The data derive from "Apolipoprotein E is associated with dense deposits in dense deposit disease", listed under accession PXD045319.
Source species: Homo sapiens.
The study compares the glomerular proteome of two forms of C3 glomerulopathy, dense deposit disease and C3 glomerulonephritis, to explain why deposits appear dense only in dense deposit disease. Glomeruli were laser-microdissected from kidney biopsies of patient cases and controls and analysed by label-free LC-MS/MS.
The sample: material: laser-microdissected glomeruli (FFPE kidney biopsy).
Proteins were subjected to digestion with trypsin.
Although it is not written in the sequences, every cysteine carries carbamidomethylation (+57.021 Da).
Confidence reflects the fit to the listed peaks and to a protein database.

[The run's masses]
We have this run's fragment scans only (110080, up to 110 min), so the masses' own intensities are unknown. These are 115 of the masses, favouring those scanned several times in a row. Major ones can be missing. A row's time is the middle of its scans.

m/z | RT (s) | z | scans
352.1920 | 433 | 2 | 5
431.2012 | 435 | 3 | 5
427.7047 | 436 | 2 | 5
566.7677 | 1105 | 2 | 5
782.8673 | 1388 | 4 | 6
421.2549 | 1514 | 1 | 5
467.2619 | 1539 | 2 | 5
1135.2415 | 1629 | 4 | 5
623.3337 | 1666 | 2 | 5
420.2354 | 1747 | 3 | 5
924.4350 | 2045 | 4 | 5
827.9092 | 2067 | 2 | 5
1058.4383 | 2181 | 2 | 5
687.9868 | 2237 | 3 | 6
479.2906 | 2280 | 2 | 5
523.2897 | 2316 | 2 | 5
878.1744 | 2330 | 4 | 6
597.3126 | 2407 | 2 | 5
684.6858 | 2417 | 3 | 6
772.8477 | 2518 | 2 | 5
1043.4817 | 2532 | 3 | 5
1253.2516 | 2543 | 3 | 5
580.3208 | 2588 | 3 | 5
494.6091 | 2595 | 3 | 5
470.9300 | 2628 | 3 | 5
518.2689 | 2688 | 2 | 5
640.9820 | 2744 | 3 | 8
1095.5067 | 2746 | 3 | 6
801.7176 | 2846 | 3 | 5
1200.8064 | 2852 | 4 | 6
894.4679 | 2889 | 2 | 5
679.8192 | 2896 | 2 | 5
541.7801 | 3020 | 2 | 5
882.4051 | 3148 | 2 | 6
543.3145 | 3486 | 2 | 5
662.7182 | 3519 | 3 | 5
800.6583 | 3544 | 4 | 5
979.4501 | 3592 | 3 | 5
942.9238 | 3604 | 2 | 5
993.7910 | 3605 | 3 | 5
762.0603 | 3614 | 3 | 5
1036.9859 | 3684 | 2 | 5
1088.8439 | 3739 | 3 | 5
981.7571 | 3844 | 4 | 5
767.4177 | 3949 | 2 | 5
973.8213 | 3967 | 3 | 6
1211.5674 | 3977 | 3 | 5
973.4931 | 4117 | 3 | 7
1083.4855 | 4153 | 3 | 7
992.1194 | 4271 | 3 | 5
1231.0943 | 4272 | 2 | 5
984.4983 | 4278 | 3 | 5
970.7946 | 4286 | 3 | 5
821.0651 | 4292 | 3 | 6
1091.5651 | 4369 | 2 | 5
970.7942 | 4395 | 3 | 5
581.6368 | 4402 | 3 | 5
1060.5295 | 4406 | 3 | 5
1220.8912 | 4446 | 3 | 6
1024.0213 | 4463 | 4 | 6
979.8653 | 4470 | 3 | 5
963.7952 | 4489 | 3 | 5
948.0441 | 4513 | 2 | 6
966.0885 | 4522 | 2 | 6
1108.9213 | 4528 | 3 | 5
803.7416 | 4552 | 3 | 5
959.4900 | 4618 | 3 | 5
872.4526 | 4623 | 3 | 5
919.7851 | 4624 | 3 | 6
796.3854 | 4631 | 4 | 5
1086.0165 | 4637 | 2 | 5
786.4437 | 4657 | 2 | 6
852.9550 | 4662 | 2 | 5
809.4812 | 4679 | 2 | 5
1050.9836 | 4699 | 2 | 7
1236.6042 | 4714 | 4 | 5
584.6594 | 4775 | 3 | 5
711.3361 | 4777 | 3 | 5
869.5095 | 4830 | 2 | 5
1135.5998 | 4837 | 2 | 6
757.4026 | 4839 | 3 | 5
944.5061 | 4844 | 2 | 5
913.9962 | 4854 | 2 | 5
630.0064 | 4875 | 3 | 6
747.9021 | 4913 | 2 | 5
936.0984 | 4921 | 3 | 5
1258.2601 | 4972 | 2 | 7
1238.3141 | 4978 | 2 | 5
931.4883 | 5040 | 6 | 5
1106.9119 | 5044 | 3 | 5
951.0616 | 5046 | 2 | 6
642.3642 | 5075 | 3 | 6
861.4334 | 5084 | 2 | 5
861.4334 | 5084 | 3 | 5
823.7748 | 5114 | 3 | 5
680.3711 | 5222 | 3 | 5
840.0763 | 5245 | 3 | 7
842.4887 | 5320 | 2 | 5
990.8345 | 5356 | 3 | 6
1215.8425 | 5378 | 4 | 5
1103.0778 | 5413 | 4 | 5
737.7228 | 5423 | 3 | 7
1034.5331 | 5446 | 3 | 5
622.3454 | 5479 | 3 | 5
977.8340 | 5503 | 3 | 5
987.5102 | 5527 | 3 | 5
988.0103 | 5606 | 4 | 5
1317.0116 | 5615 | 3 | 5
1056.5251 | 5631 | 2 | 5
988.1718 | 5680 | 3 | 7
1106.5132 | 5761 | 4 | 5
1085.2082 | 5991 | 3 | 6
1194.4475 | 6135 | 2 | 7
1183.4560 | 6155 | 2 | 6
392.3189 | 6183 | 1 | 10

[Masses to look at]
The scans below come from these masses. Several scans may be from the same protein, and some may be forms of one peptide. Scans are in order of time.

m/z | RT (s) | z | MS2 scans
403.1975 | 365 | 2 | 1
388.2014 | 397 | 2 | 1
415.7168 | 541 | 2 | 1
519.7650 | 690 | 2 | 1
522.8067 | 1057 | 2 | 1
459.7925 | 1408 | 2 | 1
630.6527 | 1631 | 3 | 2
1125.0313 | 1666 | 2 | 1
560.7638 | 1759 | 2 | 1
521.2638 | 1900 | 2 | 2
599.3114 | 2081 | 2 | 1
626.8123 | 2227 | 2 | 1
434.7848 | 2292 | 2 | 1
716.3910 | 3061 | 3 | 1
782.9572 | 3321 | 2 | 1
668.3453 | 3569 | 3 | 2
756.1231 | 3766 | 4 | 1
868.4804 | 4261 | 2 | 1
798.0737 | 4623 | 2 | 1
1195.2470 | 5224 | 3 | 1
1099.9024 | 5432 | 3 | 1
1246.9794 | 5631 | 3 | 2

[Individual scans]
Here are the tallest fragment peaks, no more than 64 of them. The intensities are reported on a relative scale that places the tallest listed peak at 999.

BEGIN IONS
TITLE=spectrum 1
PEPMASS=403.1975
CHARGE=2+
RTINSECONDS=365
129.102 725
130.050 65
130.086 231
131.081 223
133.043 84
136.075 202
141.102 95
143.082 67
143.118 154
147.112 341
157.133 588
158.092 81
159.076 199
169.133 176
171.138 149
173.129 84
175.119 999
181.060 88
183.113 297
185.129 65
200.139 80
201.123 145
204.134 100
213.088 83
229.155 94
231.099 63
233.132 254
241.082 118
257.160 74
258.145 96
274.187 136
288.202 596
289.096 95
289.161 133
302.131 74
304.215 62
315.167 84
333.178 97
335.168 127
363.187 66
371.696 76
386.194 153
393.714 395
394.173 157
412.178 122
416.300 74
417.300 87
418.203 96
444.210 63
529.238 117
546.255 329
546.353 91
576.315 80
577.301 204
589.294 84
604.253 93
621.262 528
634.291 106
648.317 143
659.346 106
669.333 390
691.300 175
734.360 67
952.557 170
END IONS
Peak identities:
147.11  y1
204.13  y2
333.18  y3
621.26  y5
734.36  y6
185.13  b2
129.10  y1-H2O
130.09  y1-NH3
315.17  y3-H2O
444.21  y4-NH3
302.13  y5-H2O++
157.13  a2
133.04  C(cam) immonium
Best match: AICQEGK - 95%
Protein: Complement factor H-related protein 5 (CFHR5, Q9BXR6)

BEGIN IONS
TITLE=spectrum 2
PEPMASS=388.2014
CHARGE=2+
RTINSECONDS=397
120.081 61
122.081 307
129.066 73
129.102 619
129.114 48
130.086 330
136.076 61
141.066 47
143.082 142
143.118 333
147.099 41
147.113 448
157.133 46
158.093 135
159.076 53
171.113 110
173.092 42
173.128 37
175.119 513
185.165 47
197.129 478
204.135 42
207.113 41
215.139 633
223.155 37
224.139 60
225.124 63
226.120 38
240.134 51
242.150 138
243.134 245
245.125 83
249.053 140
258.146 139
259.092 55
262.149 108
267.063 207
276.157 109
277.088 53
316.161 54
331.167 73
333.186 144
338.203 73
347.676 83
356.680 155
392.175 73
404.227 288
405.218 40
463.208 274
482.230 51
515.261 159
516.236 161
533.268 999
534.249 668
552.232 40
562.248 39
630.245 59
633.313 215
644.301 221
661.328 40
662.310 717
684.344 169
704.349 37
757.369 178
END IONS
Peak identities:
175.12  y1
262.15  y2
333.19  y3
404.23  y4
533.27  y5
662.31  y6
243.13  b2
158.09  y1-NH3
245.13  y2-NH3
316.16  y3-NH3
515.26  y5-H2O
516.24  y5-NH3
644.30  y6-H2O
225.12  b2-H2O
215.14  a2
141.07  internal-AS-H2O
143.08  internal-AA
159.08  internal-AS
259.09  internal-EE
129.11  R immonium
Best match: LEEAASR - 98%
Protein: Switch-associated protein 70 (SWAP70, Q9UH65) (or a close relative)

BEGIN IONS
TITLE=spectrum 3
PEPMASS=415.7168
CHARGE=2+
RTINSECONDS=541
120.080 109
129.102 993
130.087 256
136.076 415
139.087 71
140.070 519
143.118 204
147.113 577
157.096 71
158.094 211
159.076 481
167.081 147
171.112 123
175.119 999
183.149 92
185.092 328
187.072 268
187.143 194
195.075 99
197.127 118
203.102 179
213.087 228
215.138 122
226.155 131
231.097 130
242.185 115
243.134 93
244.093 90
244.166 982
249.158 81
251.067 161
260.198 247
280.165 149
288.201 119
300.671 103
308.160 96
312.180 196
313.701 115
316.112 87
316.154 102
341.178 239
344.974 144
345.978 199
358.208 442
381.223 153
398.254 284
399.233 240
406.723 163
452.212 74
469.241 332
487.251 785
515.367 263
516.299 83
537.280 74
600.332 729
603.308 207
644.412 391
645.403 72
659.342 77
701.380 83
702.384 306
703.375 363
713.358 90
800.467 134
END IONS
Peak identities:
147.11  y1
244.17  y2
358.21  y3
487.25  y4
600.33  y5
300.67  y5++
701.38  y6
231.10  b2
129.10  y1-H2O
130.09  y1-NH3
226.16  y2-H2O
341.18  y3-NH3
469.24  y4-H2O
213.09  b2-H2O
203.10  a2
Best match: ETLENPK - 99%
Protein: Cadherin-13 (CDH13, P55290)

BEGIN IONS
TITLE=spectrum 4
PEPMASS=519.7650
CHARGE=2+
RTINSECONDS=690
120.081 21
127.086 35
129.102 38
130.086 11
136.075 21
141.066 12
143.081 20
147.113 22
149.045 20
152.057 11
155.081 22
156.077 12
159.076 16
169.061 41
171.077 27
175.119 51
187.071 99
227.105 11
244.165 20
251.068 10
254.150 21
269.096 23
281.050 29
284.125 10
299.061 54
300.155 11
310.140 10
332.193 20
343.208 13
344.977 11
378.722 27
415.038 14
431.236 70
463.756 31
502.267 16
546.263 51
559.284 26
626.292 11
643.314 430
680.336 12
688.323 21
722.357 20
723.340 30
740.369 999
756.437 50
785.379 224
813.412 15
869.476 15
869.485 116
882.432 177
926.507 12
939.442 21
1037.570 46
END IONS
Peak identities:
175.12  y1
343.21  y3
559.28  y5
688.32  y6
785.38  y7
882.43  y8
254.15  b3
129.10  a2
Best match: VGPPESEPAR - 99%
Protein: Exocyst complex component 3-like protein 2 (EXOC3L2, Q2M3D2)
Likely co-fragmented peptide: EGIPPDQQR (2+), giving b2 187.07, b3 300.16, y3 431.24, y4 546.26, y5 643.31, y6 740.37

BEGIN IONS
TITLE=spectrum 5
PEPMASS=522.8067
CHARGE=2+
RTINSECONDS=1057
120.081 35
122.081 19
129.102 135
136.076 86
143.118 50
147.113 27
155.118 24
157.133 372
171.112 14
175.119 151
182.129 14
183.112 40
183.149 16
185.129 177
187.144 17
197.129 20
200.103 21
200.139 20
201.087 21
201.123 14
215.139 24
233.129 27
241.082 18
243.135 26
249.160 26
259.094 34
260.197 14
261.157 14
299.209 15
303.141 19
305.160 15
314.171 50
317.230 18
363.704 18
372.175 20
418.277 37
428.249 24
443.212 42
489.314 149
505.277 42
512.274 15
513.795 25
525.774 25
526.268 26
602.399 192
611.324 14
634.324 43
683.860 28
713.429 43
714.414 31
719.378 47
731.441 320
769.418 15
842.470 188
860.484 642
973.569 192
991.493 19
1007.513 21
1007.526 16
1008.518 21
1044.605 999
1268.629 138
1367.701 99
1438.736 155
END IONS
Peak identities:
175.12  y1
317.23  y2
418.28  y3
489.31  y4
602.40  y5
731.44  y6
860.48  y7
973.57  y8
185.13  b2
314.17  b3
443.21  b4
713.43  y6-H2O
714.41  y6-NH3
842.47  y7-H2O
157.13  a2
1044.61  prec
215.14  internal-LE-CO
241.08  internal-EE-H2O
243.14  internal-LE
259.09  internal-EE
372.18  internal-LEE
Best match: ALEELATK(+14.02)R - 90%
Protein: Tubulin polymerization-promoting protein family member 3 (TPPP3, Q9BW30)

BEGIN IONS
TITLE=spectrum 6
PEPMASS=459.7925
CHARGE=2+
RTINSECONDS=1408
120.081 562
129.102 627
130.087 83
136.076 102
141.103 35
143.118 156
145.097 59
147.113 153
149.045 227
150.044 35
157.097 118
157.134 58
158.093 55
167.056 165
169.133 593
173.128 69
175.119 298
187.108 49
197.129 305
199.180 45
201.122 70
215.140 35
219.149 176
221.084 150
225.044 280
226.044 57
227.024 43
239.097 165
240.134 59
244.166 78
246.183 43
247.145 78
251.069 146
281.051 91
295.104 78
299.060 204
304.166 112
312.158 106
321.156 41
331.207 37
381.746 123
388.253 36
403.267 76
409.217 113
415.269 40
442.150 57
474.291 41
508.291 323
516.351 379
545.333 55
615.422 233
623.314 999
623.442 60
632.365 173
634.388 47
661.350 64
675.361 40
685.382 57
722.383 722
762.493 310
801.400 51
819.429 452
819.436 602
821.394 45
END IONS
Peak identities:
147.11  y1
403.27  y3
516.35  y4
615.42  y5
762.49  y6
381.75  y6++
157.10  b2
304.17  b3
130.09  y1-NH3
129.10  a2
120.08  F immonium
Best match: GVFVLNK(+14.02)K - 90%
Protein: Complement C3 (C3, P01024)

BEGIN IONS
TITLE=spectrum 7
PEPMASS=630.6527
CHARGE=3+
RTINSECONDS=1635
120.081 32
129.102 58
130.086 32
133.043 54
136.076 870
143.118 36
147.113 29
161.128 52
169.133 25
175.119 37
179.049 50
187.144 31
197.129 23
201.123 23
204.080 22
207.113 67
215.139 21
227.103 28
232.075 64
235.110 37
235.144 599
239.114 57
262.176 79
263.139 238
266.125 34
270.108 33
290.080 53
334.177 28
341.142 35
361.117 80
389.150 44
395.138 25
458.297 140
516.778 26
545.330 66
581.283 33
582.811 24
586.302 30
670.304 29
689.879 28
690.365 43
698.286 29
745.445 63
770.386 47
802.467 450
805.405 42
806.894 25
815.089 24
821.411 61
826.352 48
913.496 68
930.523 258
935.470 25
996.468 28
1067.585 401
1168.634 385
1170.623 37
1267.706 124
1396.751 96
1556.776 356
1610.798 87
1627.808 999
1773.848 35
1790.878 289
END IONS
Peak identities: -
Best match: no confident match

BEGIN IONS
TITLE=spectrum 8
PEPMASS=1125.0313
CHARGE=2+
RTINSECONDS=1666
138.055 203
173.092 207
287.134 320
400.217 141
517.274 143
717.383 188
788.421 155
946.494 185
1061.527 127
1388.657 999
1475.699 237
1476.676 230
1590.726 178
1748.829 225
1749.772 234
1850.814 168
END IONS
Peak identities:
517.27  y4
717.38  y6
788.42  y7
946.49  y9
1061.53  y10
1388.66  y13
1475.70  y14
1590.73  y15
173.09  b2
287.13  b3
400.22  b4
Best match: TANLTGTDSPETDASASLQQNK - 99%
Protein: Partitioning defective 3 homolog B (PARD3B, Q8TEW8)

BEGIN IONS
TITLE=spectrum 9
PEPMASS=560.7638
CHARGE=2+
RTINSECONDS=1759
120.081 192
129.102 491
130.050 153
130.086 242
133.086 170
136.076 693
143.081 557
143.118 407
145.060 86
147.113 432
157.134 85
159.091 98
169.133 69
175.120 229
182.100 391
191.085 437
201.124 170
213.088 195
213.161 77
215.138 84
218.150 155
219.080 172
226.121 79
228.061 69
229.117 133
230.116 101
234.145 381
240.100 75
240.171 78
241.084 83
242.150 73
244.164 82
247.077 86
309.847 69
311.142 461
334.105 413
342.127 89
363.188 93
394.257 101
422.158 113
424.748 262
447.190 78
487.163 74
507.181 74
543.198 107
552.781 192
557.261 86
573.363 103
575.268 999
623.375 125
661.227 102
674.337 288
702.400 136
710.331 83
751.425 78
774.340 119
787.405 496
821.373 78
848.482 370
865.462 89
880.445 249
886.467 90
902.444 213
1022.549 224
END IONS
Peak identities:
147.11  y1
234.15  y2
363.19  y3
575.27  y5
674.34  y6
787.41  y7
902.44  y8
219.08  b2
334.11  b3
447.19  b4
129.10  y1-H2O
130.09  y1-NH3
557.26  y5-H2O
191.09  a2
342.13  internal-PDE
Best match: SMDLVPDESK - 99%
Protein: Partitioning defective 3 homolog B (PARD3B, Q8TEW8)

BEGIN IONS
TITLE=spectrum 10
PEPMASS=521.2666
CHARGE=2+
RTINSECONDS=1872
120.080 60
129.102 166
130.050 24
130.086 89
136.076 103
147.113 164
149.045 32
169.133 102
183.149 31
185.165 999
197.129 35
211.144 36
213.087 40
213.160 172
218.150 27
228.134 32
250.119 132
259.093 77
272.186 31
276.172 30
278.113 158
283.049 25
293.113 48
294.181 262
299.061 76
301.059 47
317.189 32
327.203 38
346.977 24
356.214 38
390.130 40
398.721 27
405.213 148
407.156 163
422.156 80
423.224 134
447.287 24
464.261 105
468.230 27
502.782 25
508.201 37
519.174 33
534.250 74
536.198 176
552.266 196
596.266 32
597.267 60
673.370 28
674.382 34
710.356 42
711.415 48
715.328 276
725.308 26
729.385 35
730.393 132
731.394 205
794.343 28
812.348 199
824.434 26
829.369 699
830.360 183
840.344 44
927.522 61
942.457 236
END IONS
Peak identities:
147.11  y1
294.18  y2
423.22  y3
552.27  y4
715.33  y5
829.37  y6
942.46  y7
213.16  b2
327.20  b3
129.10  y1-H2O
130.09  y1-NH3
276.17  y2-H2O
405.21  y3-H2O
534.25  y4-H2O
812.35  y6-NH3
185.17  a2
228.13  internal-IN
250.12  internal-NY-CO
259.09  internal-EE
278.11  internal-NY
293.11  internal-YE
407.16  internal-NYE
422.16  internal-YEE
536.20  internal-NYEE
120.08  F immonium
136.08  Y immonium
Best match: VINYEEFK - 99%
Protein: Tubulin polymerization-promoting protein family member 3 (TPPP3, Q9BW30)

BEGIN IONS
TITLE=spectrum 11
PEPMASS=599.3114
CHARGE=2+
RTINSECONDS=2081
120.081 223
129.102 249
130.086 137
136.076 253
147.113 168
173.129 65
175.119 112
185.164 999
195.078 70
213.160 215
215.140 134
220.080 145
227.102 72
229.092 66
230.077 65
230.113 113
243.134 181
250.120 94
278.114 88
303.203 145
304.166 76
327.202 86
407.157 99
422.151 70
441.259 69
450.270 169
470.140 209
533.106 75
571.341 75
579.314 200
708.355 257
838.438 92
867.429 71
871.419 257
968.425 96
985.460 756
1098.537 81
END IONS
Relative to scan 10, this peptide measures about 156.09 Da heavier. Recurring here: that scan's b2, b3 and y1. Moved by the same mass: that scan's y2 to 450.27 (y3 here), y3 to 579.31 (y4 here), y4 to 708.36 (y5 here), y5 to 871.42 (y6 here), y6 to 985.46 (y7 here).
Peak identities:
147.11  y1
303.20  y2
450.27  y3
579.31  y4
708.36  y5
871.42  y6
985.46  y7
1098.54  y8
213.16  b2
327.20  b3
129.10  y1-H2O
130.09  y1-NH3
968.43  y7-NH3
185.16  a2
250.12  internal-NY-CO
278.11  internal-NY
304.17  internal-FK(+27.99)
407.16  internal-NYE
120.08  F immonium
136.08  Y immonium
Best match: VINYEEFK(+27.99)K - 90%
Protein: Tubulin polymerization-promoting protein family member 3 (TPPP3, Q9BW30)

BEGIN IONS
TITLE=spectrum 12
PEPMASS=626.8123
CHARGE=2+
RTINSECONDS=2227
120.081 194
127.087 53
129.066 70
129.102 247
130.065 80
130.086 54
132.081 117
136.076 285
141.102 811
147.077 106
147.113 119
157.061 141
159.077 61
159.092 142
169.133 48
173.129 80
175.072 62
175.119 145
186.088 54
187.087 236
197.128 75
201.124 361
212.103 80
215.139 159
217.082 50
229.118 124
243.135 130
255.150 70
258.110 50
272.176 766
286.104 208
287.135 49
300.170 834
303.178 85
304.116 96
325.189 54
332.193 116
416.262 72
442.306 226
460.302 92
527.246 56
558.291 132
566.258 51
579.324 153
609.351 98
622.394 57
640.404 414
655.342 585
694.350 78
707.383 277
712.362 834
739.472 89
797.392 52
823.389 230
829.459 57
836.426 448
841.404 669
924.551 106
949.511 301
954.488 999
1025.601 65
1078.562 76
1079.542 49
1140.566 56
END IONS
Peak identities:
175.12  y1
303.18  y2
416.26  y3
579.32  y4
707.38  y5
836.43  y6
949.51  y7
1078.56  y8
175.07  b2
304.12  b3
157.06  b2-H2O
286.10  b3-H2O
147.08  a2
136.08  Y immonium
Best match: SSELEQYLQR - 99%
Protein: Switch-associated protein 70 (SWAP70, Q9UH65)
Likely co-fragmented peptide: LWIEGPPEGQK (2+), giving y1 147.11, b2 300.17, y3 332.19, y5 558.29, y6 655.34, y7 712.36, y8 841.40, y9 954.49, y10 1140.57

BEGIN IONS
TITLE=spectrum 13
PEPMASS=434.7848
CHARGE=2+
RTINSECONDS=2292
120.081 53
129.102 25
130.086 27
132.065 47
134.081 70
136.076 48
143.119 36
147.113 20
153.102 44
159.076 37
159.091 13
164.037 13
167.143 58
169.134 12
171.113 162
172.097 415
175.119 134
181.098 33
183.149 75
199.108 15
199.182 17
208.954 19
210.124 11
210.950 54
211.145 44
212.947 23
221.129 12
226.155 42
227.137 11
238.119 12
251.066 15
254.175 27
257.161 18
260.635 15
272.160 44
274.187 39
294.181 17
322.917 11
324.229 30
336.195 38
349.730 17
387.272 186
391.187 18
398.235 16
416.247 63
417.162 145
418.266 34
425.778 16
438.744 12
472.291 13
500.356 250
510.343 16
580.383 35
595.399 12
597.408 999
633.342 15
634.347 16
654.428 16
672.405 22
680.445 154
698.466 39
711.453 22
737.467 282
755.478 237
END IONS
Peak identities:
175.12  y1
274.19  y2
387.27  y3
500.36  y4
597.41  y5
349.73  y6++
755.48  y7
171.11  b2
272.16  b3
257.16  y2-NH3
580.38  y5-NH3
680.45  y6-H2O
737.47  y7-H2O
153.10  b2-H2O
143.12  a2
425.78  prec-H2O++
159.08  internal-GT
181.10  internal-TP-H2O
183.15  internal-PL-CO
199.11  internal-TP
211.15  internal-PL
324.23  internal-PLL
Best match: LGTPLLVR - 99%
Protein: Partitioning defective 3 homolog B (PARD3B, Q8TEW8)

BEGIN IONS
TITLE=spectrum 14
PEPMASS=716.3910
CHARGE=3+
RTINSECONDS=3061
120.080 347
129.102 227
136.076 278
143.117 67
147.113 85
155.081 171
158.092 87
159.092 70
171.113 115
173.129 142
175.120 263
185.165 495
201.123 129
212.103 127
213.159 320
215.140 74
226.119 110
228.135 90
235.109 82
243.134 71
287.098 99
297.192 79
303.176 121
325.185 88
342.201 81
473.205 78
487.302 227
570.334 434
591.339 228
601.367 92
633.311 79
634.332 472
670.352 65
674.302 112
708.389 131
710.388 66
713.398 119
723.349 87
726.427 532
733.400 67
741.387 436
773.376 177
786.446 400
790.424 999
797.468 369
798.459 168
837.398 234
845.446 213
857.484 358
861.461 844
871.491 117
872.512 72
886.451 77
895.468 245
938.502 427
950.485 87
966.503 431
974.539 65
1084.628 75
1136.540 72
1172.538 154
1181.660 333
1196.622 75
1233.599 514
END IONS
Peak identities:
175.12  y1
601.37  y5
786.45  y7
857.48  y8
1084.63  y11
1181.66  y12
591.34  y12++
670.35  b6
741.39  b7
895.47  b9
966.50  b10
158.09  y1-NH3
886.45  b19-NH3++
713.40  a7
938.50  a10
710.39  prec-H2O+++
212.10  internal-PGG
226.12  internal-APG
228.14  internal-GGL
325.19  internal-PGGL
Best match: ERLEAAAPGAPGGLAGQLEALR - 90%
Protein: Exocyst complex component 3-like protein 2 (EXOC3L2, Q2M3D2)
Likely co-fragmented peptide: VIESTQDLGNDLAGVM(+15.99)ALQR (3+), giving b2 213.16, y2 303.18, b3 342.20, y4 487.30, y5 634.33, y6 733.40, y7 790.42, y8 861.46, b11 1172.54

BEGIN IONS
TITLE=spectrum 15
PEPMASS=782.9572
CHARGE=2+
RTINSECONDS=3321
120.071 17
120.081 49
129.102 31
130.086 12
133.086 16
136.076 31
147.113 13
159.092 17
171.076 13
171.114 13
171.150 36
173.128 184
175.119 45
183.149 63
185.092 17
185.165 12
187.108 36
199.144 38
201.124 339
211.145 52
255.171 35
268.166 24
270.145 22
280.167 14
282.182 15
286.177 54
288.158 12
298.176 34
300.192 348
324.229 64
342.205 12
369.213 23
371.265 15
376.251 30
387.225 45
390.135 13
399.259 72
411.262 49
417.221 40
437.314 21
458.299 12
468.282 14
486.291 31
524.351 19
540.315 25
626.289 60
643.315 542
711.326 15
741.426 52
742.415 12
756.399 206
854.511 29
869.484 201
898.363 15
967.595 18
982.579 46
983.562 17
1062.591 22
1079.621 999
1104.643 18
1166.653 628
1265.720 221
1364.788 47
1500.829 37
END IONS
Peak identities:
175.12  y1
417.22  y3
643.32  y5
756.40  y6
869.48  y7
1079.62  y9
540.32  y9++
1166.65  y10
1265.72  y11
1364.79  y12
201.12  b2
300.19  b3
399.26  b4
486.29  b5
626.29  y5-NH3
1062.59  y9-NH3
282.18  b3-H2O
468.28  b5-H2O
173.13  a2
371.27  a4
458.30  a5
171.15  internal-VV-CO
183.15  internal-PI-CO
185.09  internal-SP
187.11  internal-VS
199.14  internal-VV
211.15  internal-PI
268.17  internal-VVS-H2O
280.17  internal-SPI-H2O
286.18  internal-VVS
298.18  internal-SPI
324.23  internal-PIL
411.26  internal-SPIL
437.31  internal-PILI
Best match: SIVVSPILIPENQR - 99%
Protein: Cadherin-13 (CDH13, P55290)

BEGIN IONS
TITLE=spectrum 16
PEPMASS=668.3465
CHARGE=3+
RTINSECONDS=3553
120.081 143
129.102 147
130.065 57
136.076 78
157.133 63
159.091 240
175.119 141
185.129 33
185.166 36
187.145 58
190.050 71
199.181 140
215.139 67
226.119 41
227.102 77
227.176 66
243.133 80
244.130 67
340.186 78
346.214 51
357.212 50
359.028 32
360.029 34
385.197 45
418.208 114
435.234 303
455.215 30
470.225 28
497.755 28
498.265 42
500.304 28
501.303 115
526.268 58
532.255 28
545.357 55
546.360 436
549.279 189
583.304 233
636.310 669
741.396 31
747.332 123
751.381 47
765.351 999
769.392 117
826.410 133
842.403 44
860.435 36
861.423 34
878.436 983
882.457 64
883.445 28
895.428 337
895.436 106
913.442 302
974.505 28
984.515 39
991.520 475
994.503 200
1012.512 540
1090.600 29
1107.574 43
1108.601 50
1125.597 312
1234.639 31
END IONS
Peak identities:
175.12  y1
435.23  y3
549.28  y4
636.31  y5
765.35  y6
878.44  y7
991.52  y8
1090.60  y9
1234.64  y11
244.13  b2
470.23  b4
583.30  b5
769.39  b6
385.20  b6++
826.41  b7
913.44  b8
1012.51  b9
1125.60  b10
418.21  y3-NH3
532.26  y4-NH3
860.44  y7-H2O
974.51  y8-NH3
226.12  b2-H2O
227.10  b2-NH3
751.38  b6-H2O
895.43  b8-H2O
994.50  b9-H2O
497.76  b9-H2O++
1107.57  b10-H2O
741.40  a6
984.52  a9
199.18  internal-LL-CO
215.14  internal-EL-CO
227.18  internal-LL
243.13  internal-EL
340.19  internal-PEL
357.21  internal-GSVL
455.22  internal-DPEL
526.27  internal-PELW
136.08  Y immonium
159.09  W immonium
Best match: KDPELWGSVLLESNPYR - 99%
Protein: Clathrin heavy chain 1 (CLTC, Q00610)

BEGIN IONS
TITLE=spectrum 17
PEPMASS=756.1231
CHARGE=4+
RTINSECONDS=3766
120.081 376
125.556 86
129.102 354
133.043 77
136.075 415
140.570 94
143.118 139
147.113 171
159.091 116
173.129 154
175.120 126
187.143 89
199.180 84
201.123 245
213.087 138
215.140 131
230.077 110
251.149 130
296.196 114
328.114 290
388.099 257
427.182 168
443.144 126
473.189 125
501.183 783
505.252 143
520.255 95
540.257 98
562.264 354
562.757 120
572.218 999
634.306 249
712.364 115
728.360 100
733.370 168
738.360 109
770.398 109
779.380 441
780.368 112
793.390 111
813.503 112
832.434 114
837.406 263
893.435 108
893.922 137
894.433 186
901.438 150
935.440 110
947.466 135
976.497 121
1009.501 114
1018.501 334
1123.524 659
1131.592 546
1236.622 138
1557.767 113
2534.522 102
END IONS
Peak identities:
147.11  y1
505.25  y4
634.31  y5
733.37  y6
832.43  y7
947.47  y8
1018.50  y9
1131.59  y10
1557.77  y14
779.38  y14++
893.44  y16++
251.15  b2
793.39  b6
894.43  b7
1123.52  b10
562.26  b10++
1236.62  b11
129.10  y1-H2O
230.08  internal-DGG
328.11  internal-DPD
427.18  internal-PDDV
136.08  Y immonium
Best match: IHHLEYTDGGILDPDDVLADVVEDKDK - 99%
Protein: Partitioning defective 3 homolog B (PARD3B, Q8TEW8)

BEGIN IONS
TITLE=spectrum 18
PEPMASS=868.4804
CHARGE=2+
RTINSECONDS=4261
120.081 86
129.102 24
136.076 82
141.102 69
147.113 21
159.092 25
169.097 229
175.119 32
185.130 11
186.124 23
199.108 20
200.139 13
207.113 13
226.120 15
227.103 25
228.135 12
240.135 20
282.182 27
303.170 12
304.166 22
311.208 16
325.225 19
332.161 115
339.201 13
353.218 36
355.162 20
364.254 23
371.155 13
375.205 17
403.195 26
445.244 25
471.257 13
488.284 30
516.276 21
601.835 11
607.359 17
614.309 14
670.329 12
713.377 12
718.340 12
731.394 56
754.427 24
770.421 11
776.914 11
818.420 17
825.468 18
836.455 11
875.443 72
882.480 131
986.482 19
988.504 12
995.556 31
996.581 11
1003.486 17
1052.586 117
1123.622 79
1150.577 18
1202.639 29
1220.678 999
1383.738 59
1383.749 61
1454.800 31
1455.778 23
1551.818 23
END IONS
Peak identities:
175.12  y1
607.36  y5
754.43  y6
825.47  y7
882.48  y8
995.56  y9
1052.59  y10
1123.62  y11
1220.68  y12
1383.74  y13
1454.80  y14
1551.82  y15
185.13  b2
282.18  b3
353.22  b4
516.28  b5
836.46  b9-H2O
325.23  a4
488.28  a5
141.10  internal-AP-CO
169.10  internal-AP
226.12  internal-PAG
228.14  internal-GLG
240.14  internal-APA
304.17  internal-FGV
332.16  internal-PAY
339.20  internal-PAGL
375.21  internal-AFGV
403.20  internal-APAY
120.08  F immonium
136.08  Y immonium
Best match: LAPAYPAGLGAFGVYLR - 99%
Protein: Exocyst complex component 3-like protein 2 (EXOC3L2, Q2M3D2)
Likely co-fragmented peptide: YSFWLTTIPEQSFQGSPSADTLK (3+), giving y1 147.11, y7 731.39, y8 818.42, y9 875.44, y11 1150.58

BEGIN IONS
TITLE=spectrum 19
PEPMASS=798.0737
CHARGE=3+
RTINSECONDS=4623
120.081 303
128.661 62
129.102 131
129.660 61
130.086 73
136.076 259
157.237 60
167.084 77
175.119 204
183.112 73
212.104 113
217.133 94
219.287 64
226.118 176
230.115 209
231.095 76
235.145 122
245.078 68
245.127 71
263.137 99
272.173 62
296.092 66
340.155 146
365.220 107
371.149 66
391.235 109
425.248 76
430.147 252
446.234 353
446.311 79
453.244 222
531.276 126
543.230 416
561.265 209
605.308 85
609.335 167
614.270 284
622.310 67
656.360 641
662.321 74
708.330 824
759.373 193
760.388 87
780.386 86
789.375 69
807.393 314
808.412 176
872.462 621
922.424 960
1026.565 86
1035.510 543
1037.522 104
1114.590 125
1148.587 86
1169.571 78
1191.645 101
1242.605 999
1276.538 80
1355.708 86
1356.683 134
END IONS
Peak identities: -
Best match: unassigned

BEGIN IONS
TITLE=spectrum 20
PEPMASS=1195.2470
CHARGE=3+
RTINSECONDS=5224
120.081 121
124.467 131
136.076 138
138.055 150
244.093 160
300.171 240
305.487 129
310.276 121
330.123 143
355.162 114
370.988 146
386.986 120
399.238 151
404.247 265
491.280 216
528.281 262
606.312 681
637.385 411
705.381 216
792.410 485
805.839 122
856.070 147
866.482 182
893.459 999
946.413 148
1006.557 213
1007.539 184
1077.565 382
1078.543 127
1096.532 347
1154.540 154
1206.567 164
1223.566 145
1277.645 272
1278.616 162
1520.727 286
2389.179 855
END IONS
Peak identities:
404.25  y4
491.28  y5
606.31  y6
705.38  y7
792.41  y8
893.46  y9
1006.56  y10
1077.57  y11
1277.65  y13
1520.73  y15
300.17  b2
399.24  b3
528.28  b4
866.48  b7
1096.53  b9
244.09  internal-NE
355.16  internal-EPQ
Best match: WLVEPQIDDPNSNLEEAINEAEAITSVN(+0.98)SLGSK - 90%
Protein: Endonuclease domain-containing 1 protein (ENDOD1, O94919)

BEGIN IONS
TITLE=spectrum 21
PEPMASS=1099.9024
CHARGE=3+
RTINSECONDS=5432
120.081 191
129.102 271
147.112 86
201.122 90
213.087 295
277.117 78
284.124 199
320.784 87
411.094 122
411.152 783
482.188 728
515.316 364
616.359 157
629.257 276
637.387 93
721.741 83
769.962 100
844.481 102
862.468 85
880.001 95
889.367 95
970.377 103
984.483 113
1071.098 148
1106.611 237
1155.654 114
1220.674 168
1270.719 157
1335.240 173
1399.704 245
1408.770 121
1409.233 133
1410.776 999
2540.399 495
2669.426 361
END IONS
Peak identities:
147.11  y1
515.32  y5
616.36  y6
844.48  y8
1410.78  y14
1155.65  y23++
2540.40  y25
1270.72  y25++
2669.43  y26
1335.24  y26++
1408.77  y27++
411.15  b4
482.19  b5
629.26  b6
129.10  y1-H2O
201.12  y4-NH3++
970.38  b9-H2O
984.48  b19-NH3++
213.09  internal-PD
277.12  internal-FE
284.12  internal-PDA
120.08  F immonium
Best match: (-17.03)-QSPDAFETEVAAQLAAFKPIGGEIEVTPSALK - 90%
Protein: Partitioning defective 3 homolog B (PARD3B, Q8TEW8)

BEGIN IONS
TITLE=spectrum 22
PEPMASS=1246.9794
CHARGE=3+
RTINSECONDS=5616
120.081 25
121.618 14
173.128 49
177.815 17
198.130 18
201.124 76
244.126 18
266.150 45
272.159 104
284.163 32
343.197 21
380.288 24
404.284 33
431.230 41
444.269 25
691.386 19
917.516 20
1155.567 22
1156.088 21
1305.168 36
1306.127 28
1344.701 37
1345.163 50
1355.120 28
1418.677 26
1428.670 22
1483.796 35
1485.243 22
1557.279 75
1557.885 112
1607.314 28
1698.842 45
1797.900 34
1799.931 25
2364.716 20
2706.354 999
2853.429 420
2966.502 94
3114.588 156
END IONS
Peak identities:
1797.90  y16
1305.17  y23++
2706.35  y24
2853.43  y25
2966.50  y26
1557.28  y27++
1698.84  y30++
201.12  b2
272.16  b3
343.20  b4
1799.93  b17
1344.70  y24-H2O++
1345.16  y24-NH3++
1418.68  y25-NH3++
173.13  a2
431.23  internal-PSVF
691.39  internal-PSVFIF
120.08  F immonium
Best match: TVAAPSVFIFPPSDEQLK(+14.02)SGTASVVCLLNNFYPR - 30%
Protein: Immunoglobulin kappa light chain (P0DOX7) (or a close relative), if the peptide is right

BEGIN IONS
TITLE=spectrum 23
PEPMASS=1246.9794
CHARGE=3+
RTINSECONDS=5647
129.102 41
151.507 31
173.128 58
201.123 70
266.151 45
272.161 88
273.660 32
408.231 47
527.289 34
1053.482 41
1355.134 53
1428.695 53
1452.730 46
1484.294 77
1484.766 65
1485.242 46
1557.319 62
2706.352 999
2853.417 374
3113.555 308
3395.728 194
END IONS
Peak identities: -
Best match: not identified

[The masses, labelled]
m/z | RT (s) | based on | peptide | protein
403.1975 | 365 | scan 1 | AICQEGK | CFHR5
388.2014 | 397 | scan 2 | LEEAASR | SWAP70 (or a close relative)
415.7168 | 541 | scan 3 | ETLENPK | CDH13
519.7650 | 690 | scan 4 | VGPPESEPAR | EXOC3L2
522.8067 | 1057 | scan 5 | ALEELATK(+14.02)R | TPPP3
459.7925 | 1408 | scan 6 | GVFVLNK(+14.02)K | C3
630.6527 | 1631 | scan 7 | unknown | -
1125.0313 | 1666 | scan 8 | TANLTGTDSPETDASASLQQNK | PARD3B
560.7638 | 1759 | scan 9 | SMDLVPDESK | PARD3B
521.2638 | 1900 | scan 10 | VINYEEFK | TPPP3
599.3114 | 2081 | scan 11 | VINYEEFK(+27.99)K | TPPP3
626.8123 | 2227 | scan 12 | SSELEQYLQR | SWAP70
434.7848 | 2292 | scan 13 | LGTPLLVR | PARD3B
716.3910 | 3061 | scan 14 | ERLEAAAPGAPGGLAGQLEALR | EXOC3L2
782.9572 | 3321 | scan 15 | SIVVSPILIPENQR | CDH13
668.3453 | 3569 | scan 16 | KDPELWGSVLLESNPYR | CLTC
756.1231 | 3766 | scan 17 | IHHLEYTDGGILDPDDVLADVVEDKDK | PARD3B
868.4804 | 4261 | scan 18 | LAPAYPAGLGAFGVYLR | EXOC3L2
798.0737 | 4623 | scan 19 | unknown | -
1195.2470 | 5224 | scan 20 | WLVEPQIDDPNSNLEEAINEAEAITSVN(+0.98)SLGSK | ENDOD1
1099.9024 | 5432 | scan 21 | (-17.03)-QSPDAFETEVAAQLAAFKPIGGEIEVTPSALK | PARD3B
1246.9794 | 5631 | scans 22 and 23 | TVAAPSVFIFPPSDEQLK(+14.02)SGTASVVCLLNNFYPR (only a guess) | Immunoglobulin kappa light chain (P0DOX7) (or a close relative), if the peptide is right

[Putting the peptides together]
- Scans 2 and 12: 2 peptides of Switch-associated protein 70 (SWAP70, Q9UH65). These scans cover residues 362-368 and 409-418 of its 585 residues. 1 of the peptides could also come from a close relative.
- Scans 3 and 15: 2 peptides of Cadherin-13 (CDH13, P55290). These scans cover residues 139-152 and 320-326 of its 713 residues.
- Scans 4, 14 and 18: 3 peptides of Exocyst complex component 3-like protein 2 (EXOC3L2, Q2M3D2). These scans cover residues 299-320, 334-350 and 537-546 of its 802 residues.
- Scans 5, 10 and 11: 3 peptides of Tubulin polymerization-promoting protein family member 3 (TPPP3, Q9BW30). These scans cover residues 69-86 of its 176 residues.
- Scans 8, 9, 13, 17 and 21: 5 peptides of Partitioning defective 3 homolog B (PARD3B, Q8TEW8). These scans cover residues 48-74, 99-138, 330-351 and 710-719 of its 1205 residues.